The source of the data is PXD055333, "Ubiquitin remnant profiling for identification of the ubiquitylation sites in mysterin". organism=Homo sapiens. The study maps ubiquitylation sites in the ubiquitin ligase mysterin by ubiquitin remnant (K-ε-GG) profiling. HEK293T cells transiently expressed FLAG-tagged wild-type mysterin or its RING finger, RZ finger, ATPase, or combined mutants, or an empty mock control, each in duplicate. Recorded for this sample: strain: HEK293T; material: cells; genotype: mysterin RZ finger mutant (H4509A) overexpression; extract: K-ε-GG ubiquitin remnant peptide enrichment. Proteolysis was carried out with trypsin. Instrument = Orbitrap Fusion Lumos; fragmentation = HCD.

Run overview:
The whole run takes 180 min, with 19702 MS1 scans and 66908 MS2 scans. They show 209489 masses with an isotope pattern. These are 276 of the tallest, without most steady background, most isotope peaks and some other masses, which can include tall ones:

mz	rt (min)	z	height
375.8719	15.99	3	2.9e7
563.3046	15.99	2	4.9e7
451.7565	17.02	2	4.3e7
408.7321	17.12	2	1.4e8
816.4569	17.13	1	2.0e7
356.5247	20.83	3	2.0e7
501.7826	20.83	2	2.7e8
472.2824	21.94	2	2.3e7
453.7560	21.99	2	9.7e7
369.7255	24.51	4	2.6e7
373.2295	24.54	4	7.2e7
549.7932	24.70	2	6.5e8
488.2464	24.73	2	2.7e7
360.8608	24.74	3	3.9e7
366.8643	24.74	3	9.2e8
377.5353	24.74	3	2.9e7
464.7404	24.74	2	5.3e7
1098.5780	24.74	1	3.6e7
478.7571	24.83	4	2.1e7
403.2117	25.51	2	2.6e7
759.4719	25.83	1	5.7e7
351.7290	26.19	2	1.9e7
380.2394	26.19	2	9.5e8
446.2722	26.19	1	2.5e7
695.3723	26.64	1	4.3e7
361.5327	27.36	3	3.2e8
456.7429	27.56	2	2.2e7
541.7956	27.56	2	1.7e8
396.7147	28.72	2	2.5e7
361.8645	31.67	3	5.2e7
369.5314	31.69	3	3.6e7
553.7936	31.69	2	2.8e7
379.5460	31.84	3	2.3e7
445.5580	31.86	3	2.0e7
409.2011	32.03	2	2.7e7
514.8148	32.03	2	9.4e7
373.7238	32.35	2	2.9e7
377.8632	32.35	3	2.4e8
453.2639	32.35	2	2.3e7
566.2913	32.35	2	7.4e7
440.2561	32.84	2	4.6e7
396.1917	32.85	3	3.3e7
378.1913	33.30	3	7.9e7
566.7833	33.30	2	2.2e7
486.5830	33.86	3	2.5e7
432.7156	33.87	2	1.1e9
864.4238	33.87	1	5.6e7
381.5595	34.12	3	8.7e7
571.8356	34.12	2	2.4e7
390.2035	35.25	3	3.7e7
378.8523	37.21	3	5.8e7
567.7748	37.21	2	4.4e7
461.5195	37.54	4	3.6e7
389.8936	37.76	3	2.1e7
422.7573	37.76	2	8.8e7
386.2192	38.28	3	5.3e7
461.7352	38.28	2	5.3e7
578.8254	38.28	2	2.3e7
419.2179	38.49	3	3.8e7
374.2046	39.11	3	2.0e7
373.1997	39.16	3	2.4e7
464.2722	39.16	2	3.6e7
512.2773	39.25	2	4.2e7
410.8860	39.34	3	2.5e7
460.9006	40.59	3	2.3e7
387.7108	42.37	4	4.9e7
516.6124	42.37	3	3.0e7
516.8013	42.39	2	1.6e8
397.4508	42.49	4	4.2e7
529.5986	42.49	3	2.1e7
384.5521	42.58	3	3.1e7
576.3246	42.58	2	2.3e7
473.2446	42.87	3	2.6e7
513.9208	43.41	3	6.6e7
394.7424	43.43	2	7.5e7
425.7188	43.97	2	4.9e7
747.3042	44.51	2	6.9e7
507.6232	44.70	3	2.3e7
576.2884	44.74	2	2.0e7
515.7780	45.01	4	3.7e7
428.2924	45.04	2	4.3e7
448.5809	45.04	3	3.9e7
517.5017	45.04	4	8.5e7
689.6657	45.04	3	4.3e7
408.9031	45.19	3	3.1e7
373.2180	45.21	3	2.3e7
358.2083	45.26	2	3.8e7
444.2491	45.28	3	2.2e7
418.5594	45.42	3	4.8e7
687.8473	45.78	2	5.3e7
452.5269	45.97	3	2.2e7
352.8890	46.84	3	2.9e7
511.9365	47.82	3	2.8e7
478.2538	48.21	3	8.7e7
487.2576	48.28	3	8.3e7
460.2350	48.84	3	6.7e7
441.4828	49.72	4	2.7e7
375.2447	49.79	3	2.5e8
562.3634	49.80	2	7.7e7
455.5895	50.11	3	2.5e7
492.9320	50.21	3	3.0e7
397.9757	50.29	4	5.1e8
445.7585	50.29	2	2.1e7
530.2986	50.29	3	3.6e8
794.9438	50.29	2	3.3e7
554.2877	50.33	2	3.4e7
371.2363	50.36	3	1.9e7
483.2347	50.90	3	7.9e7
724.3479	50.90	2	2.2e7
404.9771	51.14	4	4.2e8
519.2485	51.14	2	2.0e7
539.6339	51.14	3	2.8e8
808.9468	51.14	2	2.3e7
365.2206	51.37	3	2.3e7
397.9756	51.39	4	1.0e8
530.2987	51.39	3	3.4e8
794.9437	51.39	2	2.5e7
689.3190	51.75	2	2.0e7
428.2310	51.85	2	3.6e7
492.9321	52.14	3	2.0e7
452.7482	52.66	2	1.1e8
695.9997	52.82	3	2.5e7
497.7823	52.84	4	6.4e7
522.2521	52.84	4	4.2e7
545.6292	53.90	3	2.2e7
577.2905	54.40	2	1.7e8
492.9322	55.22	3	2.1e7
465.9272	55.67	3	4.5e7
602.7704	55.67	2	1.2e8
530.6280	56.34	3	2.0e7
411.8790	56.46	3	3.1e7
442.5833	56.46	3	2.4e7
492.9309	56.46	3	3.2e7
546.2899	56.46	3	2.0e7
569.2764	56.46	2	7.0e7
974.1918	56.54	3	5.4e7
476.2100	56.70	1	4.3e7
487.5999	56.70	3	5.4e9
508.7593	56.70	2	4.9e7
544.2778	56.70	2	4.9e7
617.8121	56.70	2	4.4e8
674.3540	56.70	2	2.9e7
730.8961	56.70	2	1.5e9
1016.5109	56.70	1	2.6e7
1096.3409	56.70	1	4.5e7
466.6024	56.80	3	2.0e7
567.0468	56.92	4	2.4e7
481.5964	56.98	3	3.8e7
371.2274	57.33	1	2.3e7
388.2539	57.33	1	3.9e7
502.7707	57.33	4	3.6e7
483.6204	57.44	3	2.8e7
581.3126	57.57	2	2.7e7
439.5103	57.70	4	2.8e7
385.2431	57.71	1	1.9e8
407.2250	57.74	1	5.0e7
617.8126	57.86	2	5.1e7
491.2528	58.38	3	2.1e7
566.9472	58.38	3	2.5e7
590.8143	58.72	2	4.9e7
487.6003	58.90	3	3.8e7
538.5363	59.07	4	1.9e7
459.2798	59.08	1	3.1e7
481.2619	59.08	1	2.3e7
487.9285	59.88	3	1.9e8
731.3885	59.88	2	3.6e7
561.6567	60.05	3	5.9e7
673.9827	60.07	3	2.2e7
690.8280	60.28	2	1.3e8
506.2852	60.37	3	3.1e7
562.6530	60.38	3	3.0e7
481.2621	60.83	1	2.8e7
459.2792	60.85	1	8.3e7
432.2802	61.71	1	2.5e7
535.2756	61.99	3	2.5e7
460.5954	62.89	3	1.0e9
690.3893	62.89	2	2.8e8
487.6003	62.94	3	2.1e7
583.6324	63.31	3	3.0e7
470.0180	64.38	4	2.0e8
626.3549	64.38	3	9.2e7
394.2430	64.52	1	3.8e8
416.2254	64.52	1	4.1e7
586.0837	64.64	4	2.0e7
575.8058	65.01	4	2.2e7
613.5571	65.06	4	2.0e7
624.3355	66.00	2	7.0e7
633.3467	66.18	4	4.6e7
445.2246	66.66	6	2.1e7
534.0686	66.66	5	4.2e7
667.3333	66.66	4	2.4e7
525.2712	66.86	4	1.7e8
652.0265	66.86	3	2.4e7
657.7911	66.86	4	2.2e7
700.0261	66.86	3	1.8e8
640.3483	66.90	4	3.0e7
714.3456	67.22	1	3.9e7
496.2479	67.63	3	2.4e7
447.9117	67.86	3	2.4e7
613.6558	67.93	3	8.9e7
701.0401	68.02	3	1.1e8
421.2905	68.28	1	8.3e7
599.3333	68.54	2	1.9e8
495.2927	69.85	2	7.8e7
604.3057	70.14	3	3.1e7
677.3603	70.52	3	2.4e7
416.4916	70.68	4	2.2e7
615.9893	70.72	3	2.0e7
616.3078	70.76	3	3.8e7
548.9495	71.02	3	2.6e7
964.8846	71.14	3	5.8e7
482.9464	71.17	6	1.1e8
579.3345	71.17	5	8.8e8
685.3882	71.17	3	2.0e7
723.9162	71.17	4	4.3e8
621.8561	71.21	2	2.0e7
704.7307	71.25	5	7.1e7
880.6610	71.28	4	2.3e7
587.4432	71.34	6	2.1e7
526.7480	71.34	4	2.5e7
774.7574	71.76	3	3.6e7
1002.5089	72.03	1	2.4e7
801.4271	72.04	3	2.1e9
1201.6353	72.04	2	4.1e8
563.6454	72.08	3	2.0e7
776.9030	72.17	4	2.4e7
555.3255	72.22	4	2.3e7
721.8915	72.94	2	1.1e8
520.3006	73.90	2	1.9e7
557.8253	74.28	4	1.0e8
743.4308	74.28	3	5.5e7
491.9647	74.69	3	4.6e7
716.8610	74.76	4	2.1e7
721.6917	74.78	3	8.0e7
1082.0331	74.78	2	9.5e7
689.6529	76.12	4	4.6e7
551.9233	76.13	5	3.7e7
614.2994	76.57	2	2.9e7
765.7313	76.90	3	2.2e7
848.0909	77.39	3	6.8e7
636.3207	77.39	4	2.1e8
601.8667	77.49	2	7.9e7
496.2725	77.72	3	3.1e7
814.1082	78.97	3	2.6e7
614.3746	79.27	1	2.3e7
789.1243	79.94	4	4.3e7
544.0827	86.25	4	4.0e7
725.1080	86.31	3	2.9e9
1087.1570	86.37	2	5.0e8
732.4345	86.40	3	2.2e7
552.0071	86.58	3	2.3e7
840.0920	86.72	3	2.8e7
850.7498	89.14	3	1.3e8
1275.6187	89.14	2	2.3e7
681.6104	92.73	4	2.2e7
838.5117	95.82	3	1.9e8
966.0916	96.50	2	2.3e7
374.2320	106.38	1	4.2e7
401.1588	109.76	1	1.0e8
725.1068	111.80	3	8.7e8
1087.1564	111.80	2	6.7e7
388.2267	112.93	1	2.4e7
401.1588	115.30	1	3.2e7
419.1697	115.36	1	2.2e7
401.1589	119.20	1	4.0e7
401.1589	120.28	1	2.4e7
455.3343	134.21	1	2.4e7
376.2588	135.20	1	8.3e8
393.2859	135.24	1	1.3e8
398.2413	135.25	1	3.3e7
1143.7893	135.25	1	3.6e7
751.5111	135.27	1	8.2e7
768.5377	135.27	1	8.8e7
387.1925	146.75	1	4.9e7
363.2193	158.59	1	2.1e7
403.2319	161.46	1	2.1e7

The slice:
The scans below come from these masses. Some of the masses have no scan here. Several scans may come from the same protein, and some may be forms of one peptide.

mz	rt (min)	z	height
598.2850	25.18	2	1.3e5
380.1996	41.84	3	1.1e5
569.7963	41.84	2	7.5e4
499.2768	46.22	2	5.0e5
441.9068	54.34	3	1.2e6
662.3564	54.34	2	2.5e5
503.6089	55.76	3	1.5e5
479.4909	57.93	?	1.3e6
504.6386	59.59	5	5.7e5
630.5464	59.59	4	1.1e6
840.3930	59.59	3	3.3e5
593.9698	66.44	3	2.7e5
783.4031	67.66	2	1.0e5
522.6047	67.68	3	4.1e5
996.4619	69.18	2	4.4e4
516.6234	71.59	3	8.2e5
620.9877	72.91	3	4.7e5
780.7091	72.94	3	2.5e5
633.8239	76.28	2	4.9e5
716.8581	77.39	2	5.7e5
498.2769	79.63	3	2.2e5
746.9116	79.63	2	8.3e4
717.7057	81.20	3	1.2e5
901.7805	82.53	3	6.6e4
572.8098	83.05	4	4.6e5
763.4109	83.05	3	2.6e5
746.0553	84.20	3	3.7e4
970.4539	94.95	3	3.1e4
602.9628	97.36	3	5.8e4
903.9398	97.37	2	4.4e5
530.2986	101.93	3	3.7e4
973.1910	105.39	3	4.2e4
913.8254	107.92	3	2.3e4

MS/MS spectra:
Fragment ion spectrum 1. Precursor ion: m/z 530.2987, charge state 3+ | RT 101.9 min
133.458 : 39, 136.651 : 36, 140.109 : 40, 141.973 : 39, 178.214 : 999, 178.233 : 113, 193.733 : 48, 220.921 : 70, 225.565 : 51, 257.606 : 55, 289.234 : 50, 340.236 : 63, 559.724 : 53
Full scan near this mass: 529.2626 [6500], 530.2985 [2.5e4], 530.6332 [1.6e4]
Top hit: no reliable match

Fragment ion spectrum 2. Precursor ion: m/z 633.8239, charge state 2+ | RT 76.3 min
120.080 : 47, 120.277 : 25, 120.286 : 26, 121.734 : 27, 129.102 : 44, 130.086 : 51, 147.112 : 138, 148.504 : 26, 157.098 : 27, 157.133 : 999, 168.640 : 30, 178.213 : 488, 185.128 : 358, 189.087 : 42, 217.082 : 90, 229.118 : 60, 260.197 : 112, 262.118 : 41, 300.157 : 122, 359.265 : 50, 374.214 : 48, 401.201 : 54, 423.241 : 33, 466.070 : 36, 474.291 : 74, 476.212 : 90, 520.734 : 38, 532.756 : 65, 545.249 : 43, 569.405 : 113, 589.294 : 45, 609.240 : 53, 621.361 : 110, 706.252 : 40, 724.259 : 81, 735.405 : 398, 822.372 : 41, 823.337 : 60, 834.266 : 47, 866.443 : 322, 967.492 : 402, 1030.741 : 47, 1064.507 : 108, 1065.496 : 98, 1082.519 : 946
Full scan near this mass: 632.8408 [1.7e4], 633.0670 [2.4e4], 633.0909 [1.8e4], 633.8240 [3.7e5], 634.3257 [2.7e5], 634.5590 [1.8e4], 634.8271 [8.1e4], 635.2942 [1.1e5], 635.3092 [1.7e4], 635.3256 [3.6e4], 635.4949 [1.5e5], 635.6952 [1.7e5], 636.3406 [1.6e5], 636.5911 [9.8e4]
Top hit: ALDTMNFDVIK (99%)
Source protein: Polyadenylate-binding protein 1 (PABPC1, P11940) (or a close relative)
Fragment ions:
y1	147.112
y2	260.197
y3	359.265
y4	474.291
y5	621.361
y6	735.405
y7	866.443
y8	967.492
y9	1082.519
b2	185.128
b3	300.157
b4	401.201
y1-18	129.102
y1-17	130.086
y9-18	1064.507
y9-17	1065.496
y9-18^2	532.756
y10-18^2	589.294
a2	157.133
int DT-28	189.087
int DT	217.082
int LD	229.118
int NF	262.118
int NFDV	476.212
F immonium	120.080

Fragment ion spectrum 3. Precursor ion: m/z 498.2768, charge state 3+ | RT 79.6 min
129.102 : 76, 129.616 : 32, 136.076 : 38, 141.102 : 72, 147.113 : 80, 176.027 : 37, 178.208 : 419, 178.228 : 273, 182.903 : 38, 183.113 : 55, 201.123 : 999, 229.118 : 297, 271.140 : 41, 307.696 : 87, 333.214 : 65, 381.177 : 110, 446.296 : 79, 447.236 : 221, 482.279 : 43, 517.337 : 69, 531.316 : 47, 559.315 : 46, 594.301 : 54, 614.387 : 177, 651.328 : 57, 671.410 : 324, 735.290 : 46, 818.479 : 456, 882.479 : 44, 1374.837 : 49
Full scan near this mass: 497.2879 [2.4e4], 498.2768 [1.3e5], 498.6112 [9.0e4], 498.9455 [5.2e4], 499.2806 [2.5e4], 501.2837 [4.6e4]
Top hit: DLFGK[+114.0429]FGPALSVK (99%)
Source protein: Polyadenylate-binding protein 1 (PABPC1, P11940) (or a close relative)
Fragment ions:
y1	147.113
y3	333.214
y4	446.296
y5	517.337
y6	614.387
y6^2	307.696
y7	671.410
y8	818.479
y10^2	559.315
b2	229.118
y1-18	129.102
a2	201.123
int FGK[+114.0429]	447.236
int FGK[+114.0429]F	594.301

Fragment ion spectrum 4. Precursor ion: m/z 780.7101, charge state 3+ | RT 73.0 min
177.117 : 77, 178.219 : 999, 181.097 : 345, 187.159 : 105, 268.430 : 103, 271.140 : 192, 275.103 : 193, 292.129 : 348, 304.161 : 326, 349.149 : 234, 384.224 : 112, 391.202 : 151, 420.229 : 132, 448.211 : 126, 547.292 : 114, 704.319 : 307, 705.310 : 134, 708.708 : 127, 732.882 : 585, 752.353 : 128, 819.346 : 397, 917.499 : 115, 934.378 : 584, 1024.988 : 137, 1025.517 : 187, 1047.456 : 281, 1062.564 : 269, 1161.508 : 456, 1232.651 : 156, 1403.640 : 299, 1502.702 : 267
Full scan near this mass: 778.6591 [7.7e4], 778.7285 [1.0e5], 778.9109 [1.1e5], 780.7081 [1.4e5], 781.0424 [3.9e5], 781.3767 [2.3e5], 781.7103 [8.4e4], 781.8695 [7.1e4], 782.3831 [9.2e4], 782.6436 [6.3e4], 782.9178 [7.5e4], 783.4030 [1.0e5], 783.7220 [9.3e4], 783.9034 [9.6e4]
Top hit: YQGVNLYVK[+114.0429]NLDDGIDDER (99%)
Source protein: Polyadenylate-binding protein 1 (PABPC1, P11940)
Fragment ions:
y2	304.161
y6	704.319
y7	819.346
y8	934.378
y9	1047.456
y10	1161.508
y11	1403.640
y12	1502.702
y17^2	1024.988
b2	292.129
b3	349.149
b4	448.211
b2-17	275.103
int GVN	271.140
int GVNL	384.224

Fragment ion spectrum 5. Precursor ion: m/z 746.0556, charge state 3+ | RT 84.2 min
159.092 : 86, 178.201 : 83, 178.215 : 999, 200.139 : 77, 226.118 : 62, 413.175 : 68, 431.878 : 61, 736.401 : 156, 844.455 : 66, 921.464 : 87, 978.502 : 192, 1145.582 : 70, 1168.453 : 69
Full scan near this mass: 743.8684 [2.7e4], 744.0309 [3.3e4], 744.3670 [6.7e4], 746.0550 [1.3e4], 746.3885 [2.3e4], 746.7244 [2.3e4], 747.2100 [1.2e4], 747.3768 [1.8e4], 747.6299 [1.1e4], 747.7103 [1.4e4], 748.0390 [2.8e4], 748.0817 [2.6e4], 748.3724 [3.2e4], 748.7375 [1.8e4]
Top hit: NLK[+114.0429]FQVWDLGGQTSIRPY (90%)
Source protein: ADP-ribosylation factor-like protein 1 (ARL1, P40616)
Fragment ions:
y6	736.401
y8	921.464
y9	978.502
b6	844.455
b8	1145.582
a2	200.139
W immonium	159.092

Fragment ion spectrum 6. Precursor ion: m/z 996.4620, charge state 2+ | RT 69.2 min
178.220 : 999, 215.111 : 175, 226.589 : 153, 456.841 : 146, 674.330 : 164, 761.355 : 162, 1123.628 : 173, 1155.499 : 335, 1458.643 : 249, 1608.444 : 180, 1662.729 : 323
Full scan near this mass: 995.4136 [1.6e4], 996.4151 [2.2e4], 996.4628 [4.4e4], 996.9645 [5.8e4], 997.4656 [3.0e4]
Top hit: SK[+114.0429]GFGFVC[+57.0215]FSSPEEATK (90%)
Source protein: Polyadenylate-binding protein 1 (PABPC1, P11940) (or a close relative)
Fragment ions:
y6	674.330
y7	761.355
y10	1155.499
y13	1458.643
y15	1662.729

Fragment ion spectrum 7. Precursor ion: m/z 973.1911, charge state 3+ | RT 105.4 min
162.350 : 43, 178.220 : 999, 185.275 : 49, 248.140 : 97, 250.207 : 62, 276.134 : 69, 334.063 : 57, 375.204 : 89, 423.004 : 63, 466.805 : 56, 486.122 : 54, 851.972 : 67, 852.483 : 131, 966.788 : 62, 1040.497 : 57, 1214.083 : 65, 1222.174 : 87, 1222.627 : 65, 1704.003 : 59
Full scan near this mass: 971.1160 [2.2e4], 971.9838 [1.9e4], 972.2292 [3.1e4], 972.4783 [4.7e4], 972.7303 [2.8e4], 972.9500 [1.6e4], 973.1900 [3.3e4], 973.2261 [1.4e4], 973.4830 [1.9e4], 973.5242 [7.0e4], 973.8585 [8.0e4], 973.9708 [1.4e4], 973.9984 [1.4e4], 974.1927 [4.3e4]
Top hit: QFVTPADVVSGNPK[+114.0429]LNLAFVANLFNK (45%); else QFVTPADVVSGNPKLNLAFVANLFNK[+114.0429] (10%)
The site of the modification is ambiguous.
Source protein: Plastin-3 (PLS3, P13797), if the peptide is right
Fragment ions, assuming the first:
y14^2	851.972
b2	276.134
b3	375.204
a2	248.140

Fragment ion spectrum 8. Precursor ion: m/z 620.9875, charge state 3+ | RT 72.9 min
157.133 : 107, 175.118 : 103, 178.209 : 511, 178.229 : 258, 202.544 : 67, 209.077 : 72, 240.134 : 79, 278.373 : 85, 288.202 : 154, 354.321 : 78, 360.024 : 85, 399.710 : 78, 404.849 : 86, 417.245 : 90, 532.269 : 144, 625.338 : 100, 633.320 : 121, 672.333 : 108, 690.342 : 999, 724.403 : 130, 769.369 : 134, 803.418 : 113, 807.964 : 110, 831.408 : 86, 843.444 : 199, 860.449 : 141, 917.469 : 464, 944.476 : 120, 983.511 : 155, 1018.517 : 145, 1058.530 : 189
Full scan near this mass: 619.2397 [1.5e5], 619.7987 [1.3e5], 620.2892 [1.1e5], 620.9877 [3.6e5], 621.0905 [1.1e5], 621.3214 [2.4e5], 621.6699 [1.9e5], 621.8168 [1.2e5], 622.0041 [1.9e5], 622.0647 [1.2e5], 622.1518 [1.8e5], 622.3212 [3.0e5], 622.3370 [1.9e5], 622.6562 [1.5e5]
Top hit: C[+57.0215]K[+114.0429]LLDVTGGLGTDELR (99%)
Source protein: Ribosomal biogenesis protein LAS1L (LAS1L, Q9Y4W2)
Fragment ions:
y1	175.118
y2	288.202
y3	417.245
y4	532.269
y5	633.320
y6	690.342
y7	803.418
y8	860.449
y9	917.469
y10	1018.517
b6	843.444
b7	944.476
b9	1058.530
y6-18	672.333

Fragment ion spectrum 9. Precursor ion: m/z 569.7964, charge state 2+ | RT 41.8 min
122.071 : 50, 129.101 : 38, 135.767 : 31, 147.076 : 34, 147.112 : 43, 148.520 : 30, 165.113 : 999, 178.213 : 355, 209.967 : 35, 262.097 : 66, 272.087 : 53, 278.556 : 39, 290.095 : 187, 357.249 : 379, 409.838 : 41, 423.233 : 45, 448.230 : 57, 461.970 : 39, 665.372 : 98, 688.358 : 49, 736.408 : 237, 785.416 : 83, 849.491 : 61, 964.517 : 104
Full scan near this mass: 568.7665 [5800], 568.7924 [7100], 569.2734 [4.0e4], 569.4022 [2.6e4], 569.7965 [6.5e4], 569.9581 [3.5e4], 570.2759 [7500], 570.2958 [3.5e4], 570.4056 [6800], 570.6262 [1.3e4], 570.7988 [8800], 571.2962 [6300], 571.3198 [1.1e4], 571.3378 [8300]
Top hit: SSDIAK[+114.0429]TFR (99%)
Source protein: Plastin-3 (PLS3, P13797)
Fragment ions:
y3	423.233
y4	665.372
y5	736.408
y6	849.491
y7	964.517
b3	290.095
b3-18	272.087
a2	147.076

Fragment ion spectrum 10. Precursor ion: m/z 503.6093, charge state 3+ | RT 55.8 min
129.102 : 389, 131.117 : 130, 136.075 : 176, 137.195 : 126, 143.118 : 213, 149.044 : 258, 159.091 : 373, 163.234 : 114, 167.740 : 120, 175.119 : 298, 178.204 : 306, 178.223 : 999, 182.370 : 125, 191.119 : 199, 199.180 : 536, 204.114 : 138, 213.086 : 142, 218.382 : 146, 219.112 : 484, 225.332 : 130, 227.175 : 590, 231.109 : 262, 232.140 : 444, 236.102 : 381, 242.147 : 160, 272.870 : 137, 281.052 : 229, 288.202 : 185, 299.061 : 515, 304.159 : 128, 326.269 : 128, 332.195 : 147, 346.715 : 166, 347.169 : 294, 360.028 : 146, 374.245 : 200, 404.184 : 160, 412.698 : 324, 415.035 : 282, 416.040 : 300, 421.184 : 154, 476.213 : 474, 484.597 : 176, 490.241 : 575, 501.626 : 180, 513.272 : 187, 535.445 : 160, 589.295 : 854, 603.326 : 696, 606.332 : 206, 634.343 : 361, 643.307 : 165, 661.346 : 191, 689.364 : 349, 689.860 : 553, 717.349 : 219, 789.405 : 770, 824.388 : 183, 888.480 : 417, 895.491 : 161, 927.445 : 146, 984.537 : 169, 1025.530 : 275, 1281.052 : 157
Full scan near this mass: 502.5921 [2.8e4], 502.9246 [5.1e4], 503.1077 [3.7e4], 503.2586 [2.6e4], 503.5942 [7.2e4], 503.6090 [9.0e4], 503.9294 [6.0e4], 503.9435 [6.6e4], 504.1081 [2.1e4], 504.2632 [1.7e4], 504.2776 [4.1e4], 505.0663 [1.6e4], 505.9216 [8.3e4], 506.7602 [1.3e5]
Top hit: IQK[+114.0429]HVWLWER (99%)
Source protein: Isoform 7 of Calcium-transporting ATPase type 2C member 1 (ATP2C1, P98194-7) (or a close relative)
Fragment ions:
y1	175.119
y2	304.159
y3	490.241
y4	603.326
y5	789.405
y6	888.480
y7	1025.530
y7^2	513.272
y8^2	634.343
b2	242.147
y9-18^2	689.364
y9-17^2	689.860
W immonium	159.091

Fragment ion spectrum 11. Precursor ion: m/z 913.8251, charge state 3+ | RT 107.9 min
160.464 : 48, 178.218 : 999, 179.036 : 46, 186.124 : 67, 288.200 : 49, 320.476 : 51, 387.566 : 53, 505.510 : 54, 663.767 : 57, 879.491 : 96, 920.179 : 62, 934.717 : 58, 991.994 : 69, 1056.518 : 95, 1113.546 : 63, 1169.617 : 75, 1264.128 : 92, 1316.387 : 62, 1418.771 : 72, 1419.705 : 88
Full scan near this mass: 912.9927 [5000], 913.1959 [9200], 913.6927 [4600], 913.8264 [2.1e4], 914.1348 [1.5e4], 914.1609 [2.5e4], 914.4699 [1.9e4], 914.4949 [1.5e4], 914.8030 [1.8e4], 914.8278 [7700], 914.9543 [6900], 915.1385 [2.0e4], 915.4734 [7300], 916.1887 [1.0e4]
Top hit: NVDLNDVLVPK[+114.0429]PFSQFWQPLLR (60%)
Source protein: Ribosomal biogenesis protein LAS1L (LAS1L, Q9Y4W2), if the peptide is right
Fragment ions:
y2	288.200
y13^2	879.491
b12	1418.771
a2	186.124

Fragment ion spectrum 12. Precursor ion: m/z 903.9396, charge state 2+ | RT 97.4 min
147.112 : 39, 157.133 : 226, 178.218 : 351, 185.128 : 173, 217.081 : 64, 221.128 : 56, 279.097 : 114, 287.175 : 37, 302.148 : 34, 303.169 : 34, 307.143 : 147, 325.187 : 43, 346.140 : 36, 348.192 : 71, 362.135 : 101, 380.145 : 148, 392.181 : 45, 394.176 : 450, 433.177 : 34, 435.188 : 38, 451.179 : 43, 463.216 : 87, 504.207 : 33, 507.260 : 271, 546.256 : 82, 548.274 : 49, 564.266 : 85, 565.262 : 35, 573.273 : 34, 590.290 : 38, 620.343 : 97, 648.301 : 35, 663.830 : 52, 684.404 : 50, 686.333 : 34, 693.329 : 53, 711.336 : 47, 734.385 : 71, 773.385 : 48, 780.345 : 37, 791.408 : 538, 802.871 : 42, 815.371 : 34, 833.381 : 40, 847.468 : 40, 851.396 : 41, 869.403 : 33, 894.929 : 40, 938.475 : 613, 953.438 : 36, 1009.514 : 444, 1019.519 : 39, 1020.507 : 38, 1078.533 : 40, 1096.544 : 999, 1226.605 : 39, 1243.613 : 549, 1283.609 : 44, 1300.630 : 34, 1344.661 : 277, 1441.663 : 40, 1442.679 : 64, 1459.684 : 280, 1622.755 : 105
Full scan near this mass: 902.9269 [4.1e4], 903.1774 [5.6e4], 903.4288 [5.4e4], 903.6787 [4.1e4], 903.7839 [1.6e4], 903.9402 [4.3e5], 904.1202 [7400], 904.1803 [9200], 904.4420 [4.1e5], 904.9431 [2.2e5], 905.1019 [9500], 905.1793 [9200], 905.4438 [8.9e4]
Top hit: ALYDTFSAFGNILSC[+57.0215]K (99%)
Source protein: Polyadenylate-binding protein 1 (PABPC1, P11940) (or a close relative)
Fragment ions:
y1	147.112
y2	307.143
y3	394.176
y4	507.260
y5	620.343
y6	734.385
y7	791.408
y8	938.475
y9	1009.514
y10	1096.544
y11	1243.613
y12	1344.661
y13	1459.684
y14	1622.755
b2	185.128
b3	348.192
b4	463.216
b5	564.266
b6	711.336
b8	869.403
b12	1300.630
y10-18	1078.533
y12-18^2	663.830
y14-18^2	802.871
b5-18	546.256
b6-18	693.329
b8-18	851.396
a2	157.133
parent-18^2	894.929
int DT	217.081
int YD	279.097
int YDT-18	362.135
int YDT	380.145
int LYD	392.181
int DTFS	451.179

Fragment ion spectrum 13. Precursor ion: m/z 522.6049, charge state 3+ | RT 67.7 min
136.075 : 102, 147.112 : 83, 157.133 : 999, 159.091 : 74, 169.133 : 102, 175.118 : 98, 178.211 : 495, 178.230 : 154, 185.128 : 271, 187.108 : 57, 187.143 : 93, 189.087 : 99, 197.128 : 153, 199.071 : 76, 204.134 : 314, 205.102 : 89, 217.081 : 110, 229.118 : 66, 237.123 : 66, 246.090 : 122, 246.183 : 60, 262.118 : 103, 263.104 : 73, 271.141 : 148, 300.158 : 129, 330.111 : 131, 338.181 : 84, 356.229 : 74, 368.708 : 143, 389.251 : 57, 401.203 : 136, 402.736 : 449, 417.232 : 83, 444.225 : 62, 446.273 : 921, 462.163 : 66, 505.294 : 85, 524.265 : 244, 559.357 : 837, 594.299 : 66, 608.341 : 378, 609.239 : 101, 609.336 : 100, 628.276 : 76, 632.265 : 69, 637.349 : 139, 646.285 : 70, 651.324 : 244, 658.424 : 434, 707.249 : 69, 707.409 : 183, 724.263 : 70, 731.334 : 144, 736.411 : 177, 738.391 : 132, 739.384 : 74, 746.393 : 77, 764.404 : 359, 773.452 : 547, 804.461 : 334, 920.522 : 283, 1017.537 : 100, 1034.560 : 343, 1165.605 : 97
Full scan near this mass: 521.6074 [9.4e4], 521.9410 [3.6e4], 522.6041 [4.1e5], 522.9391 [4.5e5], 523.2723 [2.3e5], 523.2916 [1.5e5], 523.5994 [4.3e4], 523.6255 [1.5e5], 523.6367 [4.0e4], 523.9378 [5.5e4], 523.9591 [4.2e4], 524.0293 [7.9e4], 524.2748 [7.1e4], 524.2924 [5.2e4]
Against scan 2, this peptide measures about 299.16 Da heavier. Shared peaks include scan 2's b2, b3, b4 and y1. Shifted by that mass: scan 2's y2 to 559.357 (y4 here), y3 to 658.424 (y5 here), y4 to 773.452 (y6 here), y5 to 920.522 (y7 here), y6 to 1034.560 (y8 here).
Top hit: ALDTMNFDVIK[+114.0429]GK (99%)
Source protein: Polyadenylate-binding protein 1 (PABPC1, P11940) (or a close relative)
Fragment ions:
y1	147.112
y2	204.134
y3	446.273
y4	559.357
y5	658.424
y6	773.452
y7	920.522
y8	1034.560
y9	1165.605
b2	185.128
b3	300.158
b4	401.203
b6	646.285
y2-17	187.108
y8-17	1017.537
b6-18	628.276
a2	157.133
int DT-28	189.087
int DT-18	199.071
int DT	217.081
int LD	229.118
int MN	246.090
int NF	262.118
int FD	263.104
int IK[+114.0429]	356.229
int DTMN	462.163

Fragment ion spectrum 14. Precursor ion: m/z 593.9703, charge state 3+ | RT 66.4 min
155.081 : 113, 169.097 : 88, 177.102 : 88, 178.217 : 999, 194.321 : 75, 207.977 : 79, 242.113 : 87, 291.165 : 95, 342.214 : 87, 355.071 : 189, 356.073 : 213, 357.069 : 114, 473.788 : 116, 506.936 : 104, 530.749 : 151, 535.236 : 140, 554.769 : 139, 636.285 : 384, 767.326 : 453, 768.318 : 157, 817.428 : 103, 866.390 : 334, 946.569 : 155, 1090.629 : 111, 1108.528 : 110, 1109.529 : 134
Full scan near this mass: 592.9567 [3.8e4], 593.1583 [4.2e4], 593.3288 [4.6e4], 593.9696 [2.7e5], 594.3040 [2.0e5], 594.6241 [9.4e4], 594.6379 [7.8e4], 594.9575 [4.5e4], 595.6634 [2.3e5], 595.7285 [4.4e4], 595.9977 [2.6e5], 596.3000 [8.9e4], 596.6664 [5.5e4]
Top hit: FGPALSVK[+114.0429]VMTDESGK (90%)
Source protein: Polyadenylate-binding protein 1 (PABPC1, P11940) (or a close relative)
Fragment ions:
y3	291.165
y5	535.236
y6	636.285
y7	767.326
y8	866.390
y9	1108.528
y9^2	554.769
a2	177.102
y9 13C	1109.529

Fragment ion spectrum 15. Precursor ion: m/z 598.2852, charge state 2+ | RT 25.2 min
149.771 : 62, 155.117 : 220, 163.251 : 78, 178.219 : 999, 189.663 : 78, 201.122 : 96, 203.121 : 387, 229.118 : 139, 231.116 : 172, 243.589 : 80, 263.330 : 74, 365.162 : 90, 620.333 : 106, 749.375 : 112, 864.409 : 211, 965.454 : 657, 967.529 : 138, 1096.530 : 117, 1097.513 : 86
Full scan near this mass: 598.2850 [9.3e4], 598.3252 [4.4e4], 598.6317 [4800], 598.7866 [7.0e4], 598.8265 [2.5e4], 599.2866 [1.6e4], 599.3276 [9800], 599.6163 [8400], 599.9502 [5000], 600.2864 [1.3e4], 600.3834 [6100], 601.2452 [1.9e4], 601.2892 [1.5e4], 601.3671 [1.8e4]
Top hit: VMTDESGK[+114.0429]SK (80%); else VMTDESGKSK[+114.0429] (10%)
The site of the modification is ambiguous.
Source protein: Polyadenylate-binding protein 1 (PABPC1, P11940) (or a close relative)
Fragment ions, assuming the first:
y5	620.333
y6	749.375
y7	864.409
y8	965.454
b2	231.116
a2	203.121

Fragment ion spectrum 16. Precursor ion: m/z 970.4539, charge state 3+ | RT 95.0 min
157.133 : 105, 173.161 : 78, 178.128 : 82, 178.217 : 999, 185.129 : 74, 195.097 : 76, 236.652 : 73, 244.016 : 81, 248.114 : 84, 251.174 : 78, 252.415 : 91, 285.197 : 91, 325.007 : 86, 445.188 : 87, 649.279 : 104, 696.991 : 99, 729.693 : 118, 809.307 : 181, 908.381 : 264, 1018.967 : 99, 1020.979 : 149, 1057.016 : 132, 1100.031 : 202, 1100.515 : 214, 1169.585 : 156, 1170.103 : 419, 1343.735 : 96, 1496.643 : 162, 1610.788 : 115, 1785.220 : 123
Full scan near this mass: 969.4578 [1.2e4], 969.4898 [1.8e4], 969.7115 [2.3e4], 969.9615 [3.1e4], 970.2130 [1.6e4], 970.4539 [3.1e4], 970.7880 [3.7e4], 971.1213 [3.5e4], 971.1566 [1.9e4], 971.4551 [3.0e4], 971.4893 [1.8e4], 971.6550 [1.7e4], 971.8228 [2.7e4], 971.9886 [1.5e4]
Top hit: ALYDTFSAFGNILSC[+57.0215]K[+114.0429]VVC[+57.0215]DENGSK (90%)
Source protein: Polyadenylate-binding protein 1 (PABPC1, P11940) (or a close relative)
Fragment ions:
y6	649.279
y7	809.307
y8	908.381
y12	1496.643
y17^2	1020.979
y19^2	1100.031
b2	185.129
a2	157.133

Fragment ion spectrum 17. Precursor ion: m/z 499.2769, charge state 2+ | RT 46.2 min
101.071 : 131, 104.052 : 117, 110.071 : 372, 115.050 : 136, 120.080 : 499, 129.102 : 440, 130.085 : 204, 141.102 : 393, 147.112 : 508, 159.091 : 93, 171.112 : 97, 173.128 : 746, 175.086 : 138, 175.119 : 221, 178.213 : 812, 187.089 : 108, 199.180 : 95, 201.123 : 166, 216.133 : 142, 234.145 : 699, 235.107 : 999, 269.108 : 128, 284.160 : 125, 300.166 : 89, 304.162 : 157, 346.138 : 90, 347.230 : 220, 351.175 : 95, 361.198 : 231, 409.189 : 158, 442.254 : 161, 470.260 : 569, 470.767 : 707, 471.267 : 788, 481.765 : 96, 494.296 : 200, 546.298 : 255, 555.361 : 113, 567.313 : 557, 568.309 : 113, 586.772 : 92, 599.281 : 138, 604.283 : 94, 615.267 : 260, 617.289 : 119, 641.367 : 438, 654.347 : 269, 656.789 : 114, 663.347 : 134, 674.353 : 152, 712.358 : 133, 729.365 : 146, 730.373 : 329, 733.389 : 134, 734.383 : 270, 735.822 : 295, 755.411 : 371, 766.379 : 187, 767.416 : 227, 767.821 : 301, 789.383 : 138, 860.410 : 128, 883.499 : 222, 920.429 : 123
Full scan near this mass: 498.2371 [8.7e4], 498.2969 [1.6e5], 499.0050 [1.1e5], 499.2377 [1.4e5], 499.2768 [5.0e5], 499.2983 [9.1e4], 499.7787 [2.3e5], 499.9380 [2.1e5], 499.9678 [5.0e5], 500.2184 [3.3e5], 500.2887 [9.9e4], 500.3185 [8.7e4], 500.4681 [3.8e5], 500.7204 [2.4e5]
Top hit: K[+114.0429]NFFLSK (98%)
Source protein: E3 ubiquitin-protein ligase RNF114 (RNF114, Q9Y508)
Fragment ions:
y1	147.112
y2	234.145
y3	347.230
y4	494.296
y5	641.367
y6	755.411
y1-18	129.102
y1-17	130.085
y2-18	216.133
F immonium	120.080

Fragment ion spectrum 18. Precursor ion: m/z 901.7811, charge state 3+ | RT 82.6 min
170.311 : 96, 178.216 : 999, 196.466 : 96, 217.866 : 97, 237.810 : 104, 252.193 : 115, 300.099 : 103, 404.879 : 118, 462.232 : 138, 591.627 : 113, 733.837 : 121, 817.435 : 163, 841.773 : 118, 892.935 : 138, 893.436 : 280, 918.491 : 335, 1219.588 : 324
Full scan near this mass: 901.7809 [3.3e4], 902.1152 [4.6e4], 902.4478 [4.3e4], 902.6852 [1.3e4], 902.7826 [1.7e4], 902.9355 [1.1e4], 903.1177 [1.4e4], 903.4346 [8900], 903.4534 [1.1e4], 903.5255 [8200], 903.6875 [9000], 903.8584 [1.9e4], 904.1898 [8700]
Top hit: YPALTK[+114.0429]PENQDIDWTLLEGETR (60%)
Source protein: Plastin-3 (PLS3, P13797), if the peptide is right
Fragment ions:
y4	462.232
y7	817.435
y8	918.491
y10	1219.588
b14^2	893.436

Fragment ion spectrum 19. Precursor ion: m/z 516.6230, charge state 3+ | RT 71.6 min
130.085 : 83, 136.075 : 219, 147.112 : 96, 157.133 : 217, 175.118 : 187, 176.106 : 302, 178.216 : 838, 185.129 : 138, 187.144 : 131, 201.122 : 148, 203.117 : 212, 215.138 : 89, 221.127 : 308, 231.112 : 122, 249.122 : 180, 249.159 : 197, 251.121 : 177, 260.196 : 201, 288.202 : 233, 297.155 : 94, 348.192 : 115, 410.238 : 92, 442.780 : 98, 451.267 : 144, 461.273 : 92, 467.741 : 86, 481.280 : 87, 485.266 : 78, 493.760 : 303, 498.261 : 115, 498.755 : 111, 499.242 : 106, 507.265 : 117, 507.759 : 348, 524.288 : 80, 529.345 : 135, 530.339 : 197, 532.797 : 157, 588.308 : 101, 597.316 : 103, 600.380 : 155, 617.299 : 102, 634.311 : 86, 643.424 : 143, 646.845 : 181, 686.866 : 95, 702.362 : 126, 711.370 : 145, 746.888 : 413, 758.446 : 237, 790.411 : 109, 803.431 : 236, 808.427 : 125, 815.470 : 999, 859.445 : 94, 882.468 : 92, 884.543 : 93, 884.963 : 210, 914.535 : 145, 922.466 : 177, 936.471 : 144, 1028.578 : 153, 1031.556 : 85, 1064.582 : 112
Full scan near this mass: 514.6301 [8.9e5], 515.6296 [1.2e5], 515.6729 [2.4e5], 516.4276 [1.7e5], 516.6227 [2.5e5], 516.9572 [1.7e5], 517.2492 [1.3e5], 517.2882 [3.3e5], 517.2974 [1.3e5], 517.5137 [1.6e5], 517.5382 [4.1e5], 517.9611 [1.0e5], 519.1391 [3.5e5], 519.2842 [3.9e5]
Top hit: FTLSANVGDLK[+114.0429]LR (99%)
Source protein: Vacuolar protein sorting-associated protein 16 homolog (VPS16, Q9H269)
Fragment ions:
y1	175.118
y2	288.202
y3	530.339
y4	643.424
y5	758.446
y6	815.470
y7	914.535
y8	1028.578
b2	249.122
b6	634.311
b8	790.411
b2-18	231.112
b6-17	617.299
a2	221.127

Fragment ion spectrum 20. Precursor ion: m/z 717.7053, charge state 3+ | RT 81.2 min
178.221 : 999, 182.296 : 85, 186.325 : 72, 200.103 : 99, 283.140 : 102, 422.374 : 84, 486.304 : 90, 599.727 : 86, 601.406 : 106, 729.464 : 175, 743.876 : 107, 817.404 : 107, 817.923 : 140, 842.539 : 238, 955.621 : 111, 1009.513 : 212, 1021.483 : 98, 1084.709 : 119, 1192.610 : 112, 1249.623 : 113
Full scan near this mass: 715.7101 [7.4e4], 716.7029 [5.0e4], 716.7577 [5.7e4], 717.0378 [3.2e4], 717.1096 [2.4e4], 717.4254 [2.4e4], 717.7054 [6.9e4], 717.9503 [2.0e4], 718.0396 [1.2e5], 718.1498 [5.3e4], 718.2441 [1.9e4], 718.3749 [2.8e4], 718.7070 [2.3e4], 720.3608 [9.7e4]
Top hit: VDM[+15.9949]TFEEEAQLLQLK[+114.0429]VK (85%)
Source protein: Peptidyl-prolyl cis-trans isomerase FKBP8 (FKBP8, Q14318)
Fragment ions:
y4	601.406
y5	729.464
y6	842.539
y7	955.621

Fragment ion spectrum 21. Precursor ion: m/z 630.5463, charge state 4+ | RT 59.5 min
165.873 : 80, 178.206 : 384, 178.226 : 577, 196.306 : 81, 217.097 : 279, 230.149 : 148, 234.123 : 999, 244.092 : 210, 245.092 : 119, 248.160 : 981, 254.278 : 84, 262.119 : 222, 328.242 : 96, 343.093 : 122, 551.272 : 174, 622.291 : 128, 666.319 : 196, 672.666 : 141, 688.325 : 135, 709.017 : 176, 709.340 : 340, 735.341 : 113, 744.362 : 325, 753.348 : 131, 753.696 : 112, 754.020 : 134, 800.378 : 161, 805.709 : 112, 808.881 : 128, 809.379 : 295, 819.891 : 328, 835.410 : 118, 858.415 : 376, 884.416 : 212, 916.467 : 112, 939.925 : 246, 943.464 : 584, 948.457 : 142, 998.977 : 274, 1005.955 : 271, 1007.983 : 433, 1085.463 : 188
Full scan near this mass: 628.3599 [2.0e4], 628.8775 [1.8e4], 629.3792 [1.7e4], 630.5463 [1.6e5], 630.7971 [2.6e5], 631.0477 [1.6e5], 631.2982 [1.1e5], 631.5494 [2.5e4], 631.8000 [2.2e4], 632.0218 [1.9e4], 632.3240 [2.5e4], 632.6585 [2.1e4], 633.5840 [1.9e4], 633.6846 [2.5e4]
Top hit: NFDQEGLVEHC[+57.0215]K[+114.0429]LFHSTDTK (99%)
Source protein: E3 ubiquitin-protein ligase RNF114 (RNF114, Q9Y508)
Fragment ions:
y2	248.160
y5	551.272
y6	688.325
y7	835.410
y11^2	744.362
y12^2	808.881
y13^2	858.415
y15^2	943.464
y16^2	1007.983
y18^3	753.348
b2	262.119
y2-18	230.149
y11-18^2	735.341
y12-17^2	800.378
y16-18^2	998.977
b2-17	245.092
a2	234.123
int DQ	244.092

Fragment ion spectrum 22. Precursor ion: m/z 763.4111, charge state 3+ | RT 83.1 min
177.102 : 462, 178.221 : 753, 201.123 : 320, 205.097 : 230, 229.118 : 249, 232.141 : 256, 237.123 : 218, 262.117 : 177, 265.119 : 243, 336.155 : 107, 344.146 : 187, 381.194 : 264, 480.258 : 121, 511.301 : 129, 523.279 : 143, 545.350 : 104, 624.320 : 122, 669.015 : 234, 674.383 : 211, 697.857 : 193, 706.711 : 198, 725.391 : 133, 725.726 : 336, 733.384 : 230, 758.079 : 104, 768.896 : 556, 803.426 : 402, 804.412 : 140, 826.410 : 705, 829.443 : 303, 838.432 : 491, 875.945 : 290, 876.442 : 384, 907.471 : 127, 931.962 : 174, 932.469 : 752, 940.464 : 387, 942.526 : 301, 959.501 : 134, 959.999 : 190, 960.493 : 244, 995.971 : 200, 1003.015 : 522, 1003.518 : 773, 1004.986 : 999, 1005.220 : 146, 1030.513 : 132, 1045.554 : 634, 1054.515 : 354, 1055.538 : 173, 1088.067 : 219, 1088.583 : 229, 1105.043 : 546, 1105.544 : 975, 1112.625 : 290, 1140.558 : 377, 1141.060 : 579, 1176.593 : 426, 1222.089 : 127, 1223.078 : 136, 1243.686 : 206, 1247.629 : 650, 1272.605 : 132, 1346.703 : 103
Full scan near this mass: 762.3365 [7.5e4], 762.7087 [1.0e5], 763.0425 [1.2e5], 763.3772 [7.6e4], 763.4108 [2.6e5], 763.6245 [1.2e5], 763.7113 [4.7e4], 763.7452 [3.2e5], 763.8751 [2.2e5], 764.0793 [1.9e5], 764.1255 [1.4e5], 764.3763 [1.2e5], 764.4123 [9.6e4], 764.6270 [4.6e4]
Top hit: IGISK[+114.0429]SELVAMLEEEELRK (99%)
Source protein: ADP-ribosylation factor-like protein 1 (ARL1, P40616)
Fragment ions:
y5	674.383
y6	803.426
y7	932.469
y8	1045.554
y8^2	523.279
y9	1176.593
y10	1247.629
y10^2	624.320
y11	1346.703
y14^2	838.432
y15^2	959.501
y16^2	1003.015
y16^3	669.015
y17^3	706.711
y18^2	1088.067
b7	829.443
b8	942.526
b10	1112.625
y15^2 13C	959.999
y15^2 13C2	960.493
y16^2 13C	1003.518

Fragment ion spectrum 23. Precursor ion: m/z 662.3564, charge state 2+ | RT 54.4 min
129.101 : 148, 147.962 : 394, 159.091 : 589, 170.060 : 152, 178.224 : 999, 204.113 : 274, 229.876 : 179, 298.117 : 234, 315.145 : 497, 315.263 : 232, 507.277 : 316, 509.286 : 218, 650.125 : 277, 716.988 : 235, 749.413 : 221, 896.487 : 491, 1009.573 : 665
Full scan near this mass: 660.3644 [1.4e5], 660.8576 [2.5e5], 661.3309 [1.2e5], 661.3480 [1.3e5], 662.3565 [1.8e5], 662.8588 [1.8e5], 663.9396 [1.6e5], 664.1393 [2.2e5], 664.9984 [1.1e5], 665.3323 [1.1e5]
Top hit: WQIFK[+114.0429]TSATK (90%)
Source protein: ADP-ribosylation factor-like protein 1 (ARL1, P40616)
Fragment ions:
y5	507.277
y6	749.413
y7	896.487
y8	1009.573
b2	315.145
y1-18	129.101
b2-17	298.117
W immonium	159.091

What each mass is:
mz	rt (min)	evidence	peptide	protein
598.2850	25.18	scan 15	VMTDESGK[+114.0429]SK (site uncertain)	PABPC1 (or a close relative)
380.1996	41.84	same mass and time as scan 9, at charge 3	SSDIAK[+114.0429]TFR	PLS3
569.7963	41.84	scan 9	SSDIAK[+114.0429]TFR	PLS3
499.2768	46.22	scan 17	K[+114.0429]NFFLSK	RNF114
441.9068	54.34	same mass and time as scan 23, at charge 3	WQIFK[+114.0429]TSATK	ARL1
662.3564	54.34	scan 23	WQIFK[+114.0429]TSATK	ARL1
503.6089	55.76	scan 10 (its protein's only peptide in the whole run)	IQK[+114.0429]HVWLWER	ATP2C1 (or a close relative) (rests on one peptide)
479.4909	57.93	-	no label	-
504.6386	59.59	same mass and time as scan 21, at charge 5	NFDQEGLVEHC[+57.0215]K[+114.0429]LFHSTDTK	RNF114
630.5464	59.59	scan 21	NFDQEGLVEHC[+57.0215]K[+114.0429]LFHSTDTK	RNF114
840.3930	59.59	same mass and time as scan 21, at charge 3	NFDQEGLVEHC[+57.0215]K[+114.0429]LFHSTDTK	RNF114
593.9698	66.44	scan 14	FGPALSVK[+114.0429]VMTDESGK	PABPC1 (or a close relative)
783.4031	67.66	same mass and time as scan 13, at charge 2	ALDTMNFDVIK[+114.0429]GK	PABPC1 (or a close relative)
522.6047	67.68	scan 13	ALDTMNFDVIK[+114.0429]GK	PABPC1 (or a close relative)
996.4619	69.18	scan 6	SK[+114.0429]GFGFVC[+57.0215]FSSPEEATK	PABPC1 (or a close relative)
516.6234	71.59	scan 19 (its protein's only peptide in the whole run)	FTLSANVGDLK[+114.0429]LR	VPS16 (rests on one peptide)
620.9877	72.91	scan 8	C[+57.0215]K[+114.0429]LLDVTGGLGTDELR	LAS1L
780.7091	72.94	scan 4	YQGVNLYVK[+114.0429]NLDDGIDDER	PABPC1
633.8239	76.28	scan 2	ALDTMNFDVIK	PABPC1 (or a close relative)
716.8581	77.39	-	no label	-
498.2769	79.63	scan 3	DLFGK[+114.0429]FGPALSVK	PABPC1 (or a close relative)
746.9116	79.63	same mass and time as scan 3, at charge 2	DLFGK[+114.0429]FGPALSVK	PABPC1 (or a close relative)
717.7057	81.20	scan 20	VDM[+15.9949]TFEEEAQLLQLK[+114.0429]VK	FKBP8
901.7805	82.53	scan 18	YPALTK[+114.0429]PENQDIDWTLLEGETR (uncertain)	PLS3, if the peptide is right
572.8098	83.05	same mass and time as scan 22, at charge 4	IGISK[+114.0429]SELVAMLEEEELRK	ARL1
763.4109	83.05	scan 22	IGISK[+114.0429]SELVAMLEEEELRK	ARL1
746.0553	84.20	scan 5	NLK[+114.0429]FQVWDLGGQTSIRPY	ARL1
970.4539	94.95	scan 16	ALYDTFSAFGNILSC[+57.0215]K[+114.0429]VVC[+57.0215]DENGSK	PABPC1 (or a close relative)
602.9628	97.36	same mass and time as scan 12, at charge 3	ALYDTFSAFGNILSC[+57.0215]K	PABPC1 (or a close relative)
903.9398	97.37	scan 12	ALYDTFSAFGNILSC[+57.0215]K	PABPC1 (or a close relative)
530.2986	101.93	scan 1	no label	-
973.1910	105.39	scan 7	QFVTPADVVSGNPK[+114.0429]LNLAFVANLFNK (only a guess)	PLS3, if the peptide is right
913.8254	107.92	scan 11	NVDLNDVLVPK[+114.0429]PFSQFWQPLLR (uncertain)	LAS1L, if the peptide is right

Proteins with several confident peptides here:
- Scans 2, 3, 4, 6, 12, 13, 14, 15 and 16: 9 peptides of Polyadenylate-binding protein 1 (PABPC1, P11940). These scans cover residues 68-80, 114-138, 209-231, 291-309 and 332-348 of its 636 residues. 8 of the peptides could also come from a close relative.
- Scans 5, 22 and 23: 3 peptides of ADP-ribosylation factor-like protein 1 (ARL1, P40616). These scans cover residues 60-77, 100-118 and 153-162 of its 181 residues.
- Scans 17 and 21: 2 peptides of E3 ubiquitin-protein ligase RNF114 (RNF114, Q9Y508). These scans cover residues 96-102 and 150-169 of its 228 residues.